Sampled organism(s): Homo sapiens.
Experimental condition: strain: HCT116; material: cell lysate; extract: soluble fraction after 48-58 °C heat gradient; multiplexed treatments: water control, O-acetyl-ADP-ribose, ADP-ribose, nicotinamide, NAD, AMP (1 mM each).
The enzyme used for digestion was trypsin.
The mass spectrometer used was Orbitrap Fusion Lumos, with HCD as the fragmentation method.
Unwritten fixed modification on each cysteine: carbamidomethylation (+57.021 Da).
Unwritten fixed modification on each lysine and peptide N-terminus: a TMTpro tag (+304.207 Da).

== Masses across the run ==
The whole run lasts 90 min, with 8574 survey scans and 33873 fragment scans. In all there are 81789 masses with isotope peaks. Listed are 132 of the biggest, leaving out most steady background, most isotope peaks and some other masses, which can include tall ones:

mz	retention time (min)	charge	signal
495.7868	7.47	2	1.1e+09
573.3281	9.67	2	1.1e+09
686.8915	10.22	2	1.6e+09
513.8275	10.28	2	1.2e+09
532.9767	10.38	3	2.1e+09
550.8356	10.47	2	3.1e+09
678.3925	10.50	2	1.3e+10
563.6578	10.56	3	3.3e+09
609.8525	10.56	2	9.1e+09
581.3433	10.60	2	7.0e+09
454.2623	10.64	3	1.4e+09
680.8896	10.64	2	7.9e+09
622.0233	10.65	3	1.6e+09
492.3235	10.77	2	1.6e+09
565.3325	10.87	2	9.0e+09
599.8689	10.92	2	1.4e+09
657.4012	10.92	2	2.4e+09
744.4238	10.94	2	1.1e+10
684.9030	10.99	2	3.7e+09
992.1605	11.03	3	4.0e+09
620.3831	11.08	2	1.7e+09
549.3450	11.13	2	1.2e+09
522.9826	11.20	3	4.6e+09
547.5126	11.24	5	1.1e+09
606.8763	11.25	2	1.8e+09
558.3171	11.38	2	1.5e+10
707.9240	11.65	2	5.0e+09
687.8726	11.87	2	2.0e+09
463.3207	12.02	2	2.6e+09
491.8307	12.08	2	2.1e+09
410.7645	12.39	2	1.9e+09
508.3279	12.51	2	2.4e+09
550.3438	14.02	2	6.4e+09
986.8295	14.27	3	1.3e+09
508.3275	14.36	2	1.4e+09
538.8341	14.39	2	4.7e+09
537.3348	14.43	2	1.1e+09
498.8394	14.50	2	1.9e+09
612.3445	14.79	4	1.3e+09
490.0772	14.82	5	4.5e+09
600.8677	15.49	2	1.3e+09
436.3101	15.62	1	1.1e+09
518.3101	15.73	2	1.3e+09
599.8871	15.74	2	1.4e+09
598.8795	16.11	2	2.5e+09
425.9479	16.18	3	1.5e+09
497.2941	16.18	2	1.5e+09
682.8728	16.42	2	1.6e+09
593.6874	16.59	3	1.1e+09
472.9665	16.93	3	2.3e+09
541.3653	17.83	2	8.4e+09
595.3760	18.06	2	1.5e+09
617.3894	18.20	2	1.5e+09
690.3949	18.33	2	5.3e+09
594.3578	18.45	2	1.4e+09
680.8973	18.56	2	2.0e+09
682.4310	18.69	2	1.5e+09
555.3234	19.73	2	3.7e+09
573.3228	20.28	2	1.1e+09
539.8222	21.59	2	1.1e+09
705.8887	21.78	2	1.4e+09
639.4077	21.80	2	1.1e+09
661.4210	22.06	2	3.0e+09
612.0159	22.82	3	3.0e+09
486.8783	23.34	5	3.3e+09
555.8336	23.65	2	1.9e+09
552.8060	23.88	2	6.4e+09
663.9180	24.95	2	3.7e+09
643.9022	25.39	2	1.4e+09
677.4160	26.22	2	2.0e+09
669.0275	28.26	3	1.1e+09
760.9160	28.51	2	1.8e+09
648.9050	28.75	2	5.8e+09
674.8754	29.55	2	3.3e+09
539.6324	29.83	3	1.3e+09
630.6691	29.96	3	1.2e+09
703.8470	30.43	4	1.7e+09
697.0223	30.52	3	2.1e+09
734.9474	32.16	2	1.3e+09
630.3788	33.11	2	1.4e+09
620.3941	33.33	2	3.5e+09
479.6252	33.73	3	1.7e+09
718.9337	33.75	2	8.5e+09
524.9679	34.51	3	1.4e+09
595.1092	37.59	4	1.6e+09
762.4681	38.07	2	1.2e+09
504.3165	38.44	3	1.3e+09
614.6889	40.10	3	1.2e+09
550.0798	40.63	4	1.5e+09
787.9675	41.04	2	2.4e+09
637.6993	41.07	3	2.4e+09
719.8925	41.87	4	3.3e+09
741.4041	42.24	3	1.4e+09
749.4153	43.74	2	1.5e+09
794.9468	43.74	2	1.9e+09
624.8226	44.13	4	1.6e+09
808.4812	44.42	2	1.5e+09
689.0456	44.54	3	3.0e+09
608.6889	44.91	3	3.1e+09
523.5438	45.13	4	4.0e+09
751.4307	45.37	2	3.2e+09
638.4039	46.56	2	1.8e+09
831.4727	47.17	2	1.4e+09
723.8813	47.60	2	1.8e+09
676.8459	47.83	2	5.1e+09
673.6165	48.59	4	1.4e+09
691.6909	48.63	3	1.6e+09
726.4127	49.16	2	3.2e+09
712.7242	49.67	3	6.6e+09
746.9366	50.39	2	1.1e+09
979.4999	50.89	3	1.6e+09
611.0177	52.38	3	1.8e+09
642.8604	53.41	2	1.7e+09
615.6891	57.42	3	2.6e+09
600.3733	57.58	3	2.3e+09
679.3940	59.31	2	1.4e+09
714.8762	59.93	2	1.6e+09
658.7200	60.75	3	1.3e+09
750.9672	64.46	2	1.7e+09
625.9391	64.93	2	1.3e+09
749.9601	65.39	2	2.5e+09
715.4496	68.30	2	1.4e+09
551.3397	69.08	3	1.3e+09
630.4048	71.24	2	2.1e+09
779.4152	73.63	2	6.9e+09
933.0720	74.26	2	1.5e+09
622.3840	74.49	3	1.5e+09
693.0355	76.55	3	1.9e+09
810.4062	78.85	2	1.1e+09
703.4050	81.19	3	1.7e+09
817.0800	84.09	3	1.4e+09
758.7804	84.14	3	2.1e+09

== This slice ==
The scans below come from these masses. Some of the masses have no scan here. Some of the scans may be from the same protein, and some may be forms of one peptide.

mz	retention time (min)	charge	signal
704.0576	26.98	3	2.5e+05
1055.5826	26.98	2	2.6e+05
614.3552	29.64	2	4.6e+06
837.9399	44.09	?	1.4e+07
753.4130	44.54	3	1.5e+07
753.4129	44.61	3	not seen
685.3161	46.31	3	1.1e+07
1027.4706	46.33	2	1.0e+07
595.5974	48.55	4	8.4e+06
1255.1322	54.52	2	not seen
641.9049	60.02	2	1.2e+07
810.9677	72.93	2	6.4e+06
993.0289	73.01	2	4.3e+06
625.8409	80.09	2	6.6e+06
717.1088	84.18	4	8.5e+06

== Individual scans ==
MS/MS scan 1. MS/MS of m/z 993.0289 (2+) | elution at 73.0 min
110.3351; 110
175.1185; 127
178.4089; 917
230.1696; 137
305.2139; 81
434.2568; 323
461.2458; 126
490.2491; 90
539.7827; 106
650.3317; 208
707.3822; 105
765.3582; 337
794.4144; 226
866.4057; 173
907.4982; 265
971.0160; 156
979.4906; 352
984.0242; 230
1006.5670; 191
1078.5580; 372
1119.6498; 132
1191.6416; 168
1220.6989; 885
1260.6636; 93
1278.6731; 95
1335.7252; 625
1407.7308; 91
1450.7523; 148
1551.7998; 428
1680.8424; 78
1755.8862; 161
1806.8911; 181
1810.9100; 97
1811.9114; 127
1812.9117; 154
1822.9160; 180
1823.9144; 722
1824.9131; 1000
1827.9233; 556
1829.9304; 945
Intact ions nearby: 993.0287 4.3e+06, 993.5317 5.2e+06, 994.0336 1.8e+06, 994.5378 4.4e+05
Assignment: ETDDTLVLSFVGQTR
Match probability: 99%
Source protein: DNA damage-binding protein 1 (DDB1, Q16531)
Peak assignments: y1 at 175.1185 | whole tag at 305.2139 | b1 at 434.2568 | y4 at 461.2458 | b3 at 650.3317 | y6 at 707.3822 | b4 at 765.3582 | y7 at 794.4144 | b5 at 866.4057 | y8 at 907.4982 | b6 at 979.4906 | precursor-18(2+) at 984.0242 | y9 at 1006.5670 | b7 at 1078.5580 | y10 at 1119.6498 | b8 at 1191.6416 | y11 at 1220.6989 | b9-18 at 1260.6636 | b9 at 1278.6731 | y12 at 1335.7252 | b10-18 at 1407.7308 | y13 at 1450.7523 | y14 at 1551.7998

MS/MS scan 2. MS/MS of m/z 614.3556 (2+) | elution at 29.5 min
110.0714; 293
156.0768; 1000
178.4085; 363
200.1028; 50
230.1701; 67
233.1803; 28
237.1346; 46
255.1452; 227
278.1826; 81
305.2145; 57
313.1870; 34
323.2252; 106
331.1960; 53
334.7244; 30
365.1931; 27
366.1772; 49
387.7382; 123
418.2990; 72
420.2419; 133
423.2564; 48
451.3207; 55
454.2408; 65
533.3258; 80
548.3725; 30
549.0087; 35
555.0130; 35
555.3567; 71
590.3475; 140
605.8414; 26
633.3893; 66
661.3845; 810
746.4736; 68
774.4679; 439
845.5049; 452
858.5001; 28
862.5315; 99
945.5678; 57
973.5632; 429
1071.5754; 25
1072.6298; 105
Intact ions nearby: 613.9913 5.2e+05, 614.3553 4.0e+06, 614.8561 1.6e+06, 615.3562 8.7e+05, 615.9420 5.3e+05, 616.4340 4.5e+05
Assignment: DIGAIAQVH
Match probability: 95%
Source protein: Dihydropyrimidinase-related protein 2 (DPYSL2, Q16555) (or a close relative)
Peak assignments: immonium H at 110.0714 | y1 at 156.0768 | int(AQ) at 200.1028 | y2-18 at 237.1346 | y2 at 255.1452 | whole tag at 305.2145 | int(IAQ) at 313.1870 | y3-18 at 365.1931 | y3-17 at 366.1772 | b1 at 420.2419 | y4 at 454.2408 | b2 at 533.3258 | b3 at 590.3475 | precursor-17(2+) at 605.8414 | a4 at 633.3893 | b4 at 661.3845 | a5 at 746.4736 | b5 at 774.4679 | b6 at 845.5049 | a7 at 945.5678 | b7 at 973.5632 | b8 at 1072.6298

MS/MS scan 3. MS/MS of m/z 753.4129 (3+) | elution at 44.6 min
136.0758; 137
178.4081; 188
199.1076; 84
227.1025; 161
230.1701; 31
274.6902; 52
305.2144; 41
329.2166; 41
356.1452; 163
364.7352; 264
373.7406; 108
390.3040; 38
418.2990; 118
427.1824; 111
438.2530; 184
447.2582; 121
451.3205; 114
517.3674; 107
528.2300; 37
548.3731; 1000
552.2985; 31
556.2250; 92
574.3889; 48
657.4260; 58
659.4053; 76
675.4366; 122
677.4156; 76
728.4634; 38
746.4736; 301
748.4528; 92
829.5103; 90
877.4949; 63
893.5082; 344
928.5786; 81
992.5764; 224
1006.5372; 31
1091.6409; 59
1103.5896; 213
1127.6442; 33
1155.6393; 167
Assignment: IVGTAM[+15.9949]VYPEEAEPK
Match probability: 99%
Source protein: DNA damage-binding protein 1 (DDB1, Q16531)
Peak assignments: immonium Y at 136.0758 | int(PE-28) at 199.1076 | int(PE) at 227.1025 | y2(2+) at 274.6902 | whole tag at 305.2144 | int(PEE) at 356.1452 | a1 at 390.3040 | b1 at 418.2990 | int(PEEA) at 427.1824 | y1 at 451.3205 | b2 at 517.3674 | y2 at 548.3731 | y7(2+) at 552.2985 | int(PEEAE) at 556.2250 | b3 at 574.3889 | b4-18 at 657.4260 | y3-18 at 659.4053 | b4 at 675.4366 | y3 at 677.4156 | b5-18 at 728.4634 | b5 at 746.4736 | y4 at 748.4528 | b6-64 at 829.5103 | y5 at 877.4949 | b6 at 893.5082 | b7-64 at 928.5786 | b7 at 992.5764 | y6 at 1006.5372 | b8-64 at 1091.6409 | y7 at 1103.5896 | a8 at 1127.6442 | b8 at 1155.6393

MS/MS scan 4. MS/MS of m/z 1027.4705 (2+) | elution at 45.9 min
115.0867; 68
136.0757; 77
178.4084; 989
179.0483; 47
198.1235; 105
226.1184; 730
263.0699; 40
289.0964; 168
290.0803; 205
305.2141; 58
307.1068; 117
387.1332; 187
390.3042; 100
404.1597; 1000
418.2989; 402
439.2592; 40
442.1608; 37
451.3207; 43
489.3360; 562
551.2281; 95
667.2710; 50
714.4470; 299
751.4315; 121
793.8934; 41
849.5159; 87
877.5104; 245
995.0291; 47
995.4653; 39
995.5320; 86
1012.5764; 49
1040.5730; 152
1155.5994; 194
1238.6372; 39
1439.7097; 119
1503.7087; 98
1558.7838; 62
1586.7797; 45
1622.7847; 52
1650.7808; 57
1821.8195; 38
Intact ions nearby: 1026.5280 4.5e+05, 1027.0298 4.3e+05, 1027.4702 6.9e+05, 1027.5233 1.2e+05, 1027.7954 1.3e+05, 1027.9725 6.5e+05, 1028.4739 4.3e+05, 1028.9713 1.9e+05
Assignment: IAPQYYDM[+15.9949]SNFPQC
Match probability: 99%
Source protein: ATP-dependent RNA helicase DHX15 (DHX15, O43143)
Peak assignments: immonium Y at 136.0757 | y1 at 179.0483 | int(PQ-28) at 198.1235 | int(PQ) at 226.1184 | int(DM[+15.9949]) at 263.0699 | y2-18 at 289.0964 | y2-17 at 290.0803 | whole tag at 305.2141 | y2 at 307.1068 | y3-17 at 387.1332 | a1 at 390.3042 | y3 at 404.1597 | b1 at 418.2989 | int(YYD) at 442.1608 | b2 at 489.3360 | y4 at 551.2281 | int(PQYYD) at 667.2710 | b4 at 714.4470 | a5 at 849.5159 | b5 at 877.5104 | precursor-64(2+) at 995.4653 | a6 at 1012.5764 | b6 at 1040.5730 | b7 at 1155.5994 | b8-64 at 1238.6372 | b10-64 at 1439.7097 | b10 at 1503.7087 | b11-64 at 1586.7797 | a11 at 1622.7847 | b11 at 1650.7808

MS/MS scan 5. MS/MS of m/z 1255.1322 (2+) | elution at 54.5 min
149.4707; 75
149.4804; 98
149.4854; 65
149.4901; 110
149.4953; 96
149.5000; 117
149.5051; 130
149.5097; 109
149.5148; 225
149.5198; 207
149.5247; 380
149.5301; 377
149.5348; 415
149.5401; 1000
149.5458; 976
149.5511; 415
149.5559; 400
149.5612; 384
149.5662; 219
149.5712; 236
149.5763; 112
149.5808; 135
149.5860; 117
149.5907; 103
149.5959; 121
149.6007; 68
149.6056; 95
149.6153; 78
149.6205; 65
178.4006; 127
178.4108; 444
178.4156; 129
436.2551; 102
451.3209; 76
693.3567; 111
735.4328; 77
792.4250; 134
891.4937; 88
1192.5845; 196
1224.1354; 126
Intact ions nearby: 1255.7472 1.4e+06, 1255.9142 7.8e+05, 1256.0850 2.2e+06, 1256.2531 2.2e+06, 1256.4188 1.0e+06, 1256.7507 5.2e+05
Assignment: MQEVVANLQYDDGSGM[+15.9949]K
Match probability: 90%
Source protein: DNA damage-binding protein 1 (DDB1, Q16531)
Peak assignments: b1 at 436.2551 | y1 at 451.3209 | b3 at 693.3567 | y5-64 at 735.4328 | b4 at 792.4250 | b5 at 891.4937

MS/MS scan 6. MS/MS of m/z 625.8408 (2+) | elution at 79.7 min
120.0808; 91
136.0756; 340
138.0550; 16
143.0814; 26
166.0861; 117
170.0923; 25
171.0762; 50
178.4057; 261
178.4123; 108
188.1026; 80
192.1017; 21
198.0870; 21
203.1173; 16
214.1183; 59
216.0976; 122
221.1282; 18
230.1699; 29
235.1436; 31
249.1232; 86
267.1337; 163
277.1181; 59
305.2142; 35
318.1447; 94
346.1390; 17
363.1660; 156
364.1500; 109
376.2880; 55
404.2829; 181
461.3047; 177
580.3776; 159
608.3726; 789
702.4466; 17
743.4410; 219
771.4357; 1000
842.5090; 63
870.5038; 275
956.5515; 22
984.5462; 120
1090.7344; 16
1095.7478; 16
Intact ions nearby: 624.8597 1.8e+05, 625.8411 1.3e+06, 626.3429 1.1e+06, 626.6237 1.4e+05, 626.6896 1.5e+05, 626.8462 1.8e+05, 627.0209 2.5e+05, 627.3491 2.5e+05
Assignment: VGFYVNTF
Match probability: 99%
Source protein: Myc box-dependent-interacting protein 1 (BIN1, O00499) (or a close relative)
Peak assignments: immonium F at 120.0808 | immonium Y at 136.0756 | y1 at 166.0861 | int(NT-28) at 188.1026 | int(NT-18) at 198.0870 | int(VN) at 214.1183 | int(NT) at 216.0976 | y2-18 at 249.1232 | y2 at 267.1337 | whole tag at 305.2142 | y3-18 at 363.1660 | y3-17 at 364.1500 | a1 at 376.2880 | b1 at 404.2829 | b2 at 461.3047 | a3 at 580.3776 | b3 at 608.3726 | a4 at 743.4410 | b4 at 771.4357 | a5 at 842.5090 | b5 at 870.5038 | a6 at 956.5515 | b6 at 984.5462

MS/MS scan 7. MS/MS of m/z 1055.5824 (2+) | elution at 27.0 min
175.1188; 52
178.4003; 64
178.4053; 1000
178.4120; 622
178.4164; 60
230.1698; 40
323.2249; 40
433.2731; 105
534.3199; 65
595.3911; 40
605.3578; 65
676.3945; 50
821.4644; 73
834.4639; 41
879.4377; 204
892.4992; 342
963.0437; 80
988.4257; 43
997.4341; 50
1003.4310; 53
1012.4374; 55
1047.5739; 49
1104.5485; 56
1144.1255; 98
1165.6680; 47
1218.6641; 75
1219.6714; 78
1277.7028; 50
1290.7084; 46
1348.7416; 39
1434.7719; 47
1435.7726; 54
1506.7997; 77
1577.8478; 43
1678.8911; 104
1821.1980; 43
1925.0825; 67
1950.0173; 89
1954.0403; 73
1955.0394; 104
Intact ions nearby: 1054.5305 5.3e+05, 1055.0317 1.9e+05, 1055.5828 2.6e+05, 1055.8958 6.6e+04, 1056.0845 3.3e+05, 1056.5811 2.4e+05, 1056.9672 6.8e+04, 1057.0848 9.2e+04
Assignment: QTAASAGLVDAPAPAPAAAR
Match probability: 90%
Source protein: Synapsin-2 (SYN2, Q92777)
Peak assignments: y1 at 175.1188 | b1 at 433.2731 | b2 at 534.3199 | b3 at 605.3578 | b4 at 676.3945 | y9 at 821.4644 | b6 at 834.4639 | y10 at 892.4992 | b10 at 1218.6641 | y13 at 1219.6714 | y16 at 1434.7719 | y16 iso1 at 1435.7726

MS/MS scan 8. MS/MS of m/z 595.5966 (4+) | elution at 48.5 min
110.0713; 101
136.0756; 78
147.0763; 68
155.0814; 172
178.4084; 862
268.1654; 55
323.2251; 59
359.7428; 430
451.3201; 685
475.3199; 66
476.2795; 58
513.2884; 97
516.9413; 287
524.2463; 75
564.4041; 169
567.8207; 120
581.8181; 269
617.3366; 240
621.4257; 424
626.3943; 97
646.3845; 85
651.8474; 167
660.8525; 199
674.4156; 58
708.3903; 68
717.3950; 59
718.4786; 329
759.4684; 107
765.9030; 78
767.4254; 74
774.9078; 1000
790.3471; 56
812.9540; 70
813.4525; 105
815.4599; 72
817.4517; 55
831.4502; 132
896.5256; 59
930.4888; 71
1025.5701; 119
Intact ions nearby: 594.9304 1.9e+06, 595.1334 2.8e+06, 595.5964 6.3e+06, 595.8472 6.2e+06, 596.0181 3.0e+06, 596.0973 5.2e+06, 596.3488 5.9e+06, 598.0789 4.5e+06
Assignment: NGIGIHEHASIDLPGIK
Match probability: 99%
Source protein: DNA damage-binding protein 1 (DDB1, Q16531)
Peak assignments: immonium H at 110.0713 | int(PG) at 155.0814 | int(LPG) at 268.1654 | y4(2+) at 359.7428 | y1 at 451.3201 | b2 at 476.2795 | b7(2+) at 513.2884 | b12(3+) at 516.9413 | y2 at 564.4041 | b8(2+) at 581.8181 | b9(2+) at 617.3366 | y3 at 621.4257 | b4 at 646.3845 | b10-18(2+) at 651.8474 | b10(2+) at 660.8525 | b11-18(2+) at 708.3903 | b11(2+) at 717.3950 | y4 at 718.4786 | b5 at 759.4684 | b12-18(2+) at 765.9030 | b12(2+) at 774.9078 | b13(2+) at 831.4502 | b6 at 896.5256 | b7 at 1025.5701

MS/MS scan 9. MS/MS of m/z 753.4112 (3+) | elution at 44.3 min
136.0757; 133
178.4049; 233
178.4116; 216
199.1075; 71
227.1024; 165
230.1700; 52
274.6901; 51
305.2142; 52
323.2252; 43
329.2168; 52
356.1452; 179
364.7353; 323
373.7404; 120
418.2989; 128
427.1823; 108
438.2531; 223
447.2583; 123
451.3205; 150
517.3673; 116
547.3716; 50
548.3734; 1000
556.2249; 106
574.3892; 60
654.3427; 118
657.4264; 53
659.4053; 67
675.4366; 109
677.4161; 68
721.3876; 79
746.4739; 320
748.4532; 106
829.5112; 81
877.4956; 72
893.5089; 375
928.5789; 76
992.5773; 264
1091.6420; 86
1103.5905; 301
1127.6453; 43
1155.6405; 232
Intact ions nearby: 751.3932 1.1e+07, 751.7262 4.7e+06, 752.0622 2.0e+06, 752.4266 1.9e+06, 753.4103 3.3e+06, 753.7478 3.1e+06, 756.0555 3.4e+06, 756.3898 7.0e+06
The same precursor as scan 3 and at about the same time. Recurring here: that scan's b8, y1, y2, y2(2+), y3, y4, y5 and y7.
Assignment: IVGTAM[+15.9949]VYPEEAEPK
Match probability: 99%
Source protein: DNA damage-binding protein 1 (DDB1, Q16531)
Peak assignments: immonium Y at 136.0757 | int(PE-28) at 199.1075 | int(PE) at 227.1024 | y2(2+) at 274.6901 | whole tag at 305.2142 | int(PEE) at 356.1452 | b1 at 418.2989 | int(PEEA) at 427.1823 | y1 at 451.3205 | b2 at 517.3673 | y2 at 548.3734 | int(PEEAE) at 556.2249 | b3 at 574.3892 | b4-18 at 657.4264 | y3-18 at 659.4053 | b4 at 675.4366 | y3 at 677.4161 | b5 at 746.4739 | y4 at 748.4532 | b6-64 at 829.5112 | y5 at 877.4956 | b6 at 893.5089 | b7-64 at 928.5789 | b7 at 992.5773 | b8-64 at 1091.6420 | y7 at 1103.5905 | a8 at 1127.6453 | b8 at 1155.6405

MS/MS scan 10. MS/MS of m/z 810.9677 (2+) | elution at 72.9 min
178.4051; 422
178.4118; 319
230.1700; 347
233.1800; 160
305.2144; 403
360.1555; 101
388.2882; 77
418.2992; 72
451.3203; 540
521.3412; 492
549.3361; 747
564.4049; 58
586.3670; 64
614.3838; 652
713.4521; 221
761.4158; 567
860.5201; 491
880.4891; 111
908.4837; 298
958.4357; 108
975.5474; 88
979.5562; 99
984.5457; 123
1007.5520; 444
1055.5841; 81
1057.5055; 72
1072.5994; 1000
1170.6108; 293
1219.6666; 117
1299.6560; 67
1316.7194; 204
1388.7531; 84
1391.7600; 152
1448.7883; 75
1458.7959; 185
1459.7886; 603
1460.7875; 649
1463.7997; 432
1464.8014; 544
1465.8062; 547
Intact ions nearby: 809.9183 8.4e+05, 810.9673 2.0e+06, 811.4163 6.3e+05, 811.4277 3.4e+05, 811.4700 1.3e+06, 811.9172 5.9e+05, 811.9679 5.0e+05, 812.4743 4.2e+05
Assignment: PFPDFVYK
Match probability: 99%
Source protein: Dihydropyrimidinase-related protein 2 (DPYSL2, Q16555)
Peak assignments: whole tag at 305.2144 | int(FPD) at 360.1555 | y1 at 451.3203 | a2 at 521.3412 | b2 at 549.3361 | y2 at 614.3838 | y3 at 713.4521 | b4 at 761.4158 | y4 at 860.5201 | a5 at 880.4891 | b5 at 908.4837 | y5 at 975.5474 | a6 at 979.5562 | b6 at 1007.5520 | y6 at 1072.5994 | b7 at 1170.6108 | y7 at 1219.6666

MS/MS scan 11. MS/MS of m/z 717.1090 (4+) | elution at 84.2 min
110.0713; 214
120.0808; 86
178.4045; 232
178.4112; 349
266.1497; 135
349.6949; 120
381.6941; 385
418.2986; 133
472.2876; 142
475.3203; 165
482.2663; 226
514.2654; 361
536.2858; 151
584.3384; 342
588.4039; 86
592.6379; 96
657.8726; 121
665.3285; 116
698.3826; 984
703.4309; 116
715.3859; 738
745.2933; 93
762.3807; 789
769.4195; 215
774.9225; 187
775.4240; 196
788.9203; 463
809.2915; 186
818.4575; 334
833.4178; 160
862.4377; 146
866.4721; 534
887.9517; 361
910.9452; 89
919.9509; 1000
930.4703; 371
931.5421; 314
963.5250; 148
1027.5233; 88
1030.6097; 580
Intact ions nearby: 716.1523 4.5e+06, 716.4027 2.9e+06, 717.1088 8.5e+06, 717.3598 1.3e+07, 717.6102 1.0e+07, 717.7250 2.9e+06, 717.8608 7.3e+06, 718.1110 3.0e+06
Assignment: LGIDDLVHFDFM[+15.9949]DPPAPETLM[+15.9949]R
Match probability: 99%
Source protein: ATP-dependent RNA helicase DHX15 (DHX15, O43143)
Peak assignments: immonium H at 110.0713 | immonium F at 120.0808 | int(PPA) at 266.1497 | y6-64(2+) at 349.6949 | y6(2+) at 381.6941 | b1 at 418.2986 | y4-64 at 472.2876 | b2 at 475.3203 | y9-64(2+) at 482.2663 | y9(2+) at 514.2654 | y4 at 536.2858 | b8(2+) at 584.3384 | b3 at 588.4039 | b9(2+) at 657.8726 | y5 at 665.3285 | y6-64 at 698.3826 | b4 at 703.4309 | b10(2+) at 715.3859 | y6 at 762.3807 | y7-64 at 769.4195 | b11(2+) at 788.9203 | b5 at 818.4575 | y7 at 833.4178 | b12(2+) at 862.4377 | y8-64 at 866.4721 | b13-18(2+) at 910.9452 | b13(2+) at 919.9509 | y8 at 930.4703 | b6 at 931.5421 | y9-64 at 963.5250 | y9 at 1027.5233 | b7 at 1030.6097

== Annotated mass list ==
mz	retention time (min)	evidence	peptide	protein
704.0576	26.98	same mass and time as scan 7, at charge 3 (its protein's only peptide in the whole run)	QTAASAGLVDAPAPAPAAAR	SYN2 (rests on one peptide)
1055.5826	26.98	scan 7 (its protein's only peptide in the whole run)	QTAASAGLVDAPAPAPAAAR	SYN2 (rests on one peptide)
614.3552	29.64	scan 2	DIGAIAQVH	DPYSL2 (or a close relative)
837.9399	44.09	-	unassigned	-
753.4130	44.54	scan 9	IVGTAM[+15.9949]VYPEEAEPK	DDB1
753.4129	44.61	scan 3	IVGTAM[+15.9949]VYPEEAEPK	DDB1
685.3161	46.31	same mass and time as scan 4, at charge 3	IAPQYYDM[+15.9949]SNFPQC	DHX15
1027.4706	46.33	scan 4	IAPQYYDM[+15.9949]SNFPQC	DHX15
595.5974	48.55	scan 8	NGIGIHEHASIDLPGIK	DDB1
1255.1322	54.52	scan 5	MQEVVANLQYDDGSGM[+15.9949]K	DDB1
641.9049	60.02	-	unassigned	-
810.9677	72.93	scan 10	PFPDFVYK	DPYSL2
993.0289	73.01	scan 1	ETDDTLVLSFVGQTR	DDB1
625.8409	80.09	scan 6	VGFYVNTF	BIN1 (or a close relative)
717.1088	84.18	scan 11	LGIDDLVHFDFM[+15.9949]DPPAPETLM[+15.9949]R	DHX15

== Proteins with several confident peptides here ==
- Scans 1, 3, 5, 8 and 9: 4 peptides of DNA damage-binding protein 1 (DDB1, Q16531). These scans cover residues 392-408, 420-434, 830-844 and 1105-1121 of its 1140 residues.
- Scans 2 and 10: 2 peptides of Dihydropyrimidinase-related protein 2 (DPYSL2, Q16555). These scans cover residues 190-198 and 473-480 of its 572 residues. 1 of the peptides could also come from a close relative.
- Scans 4 and 11: 2 peptides of ATP-dependent RNA helicase DHX15 (DHX15, O43143). These scans cover residues 517-538 and 761-774 of its 795 residues.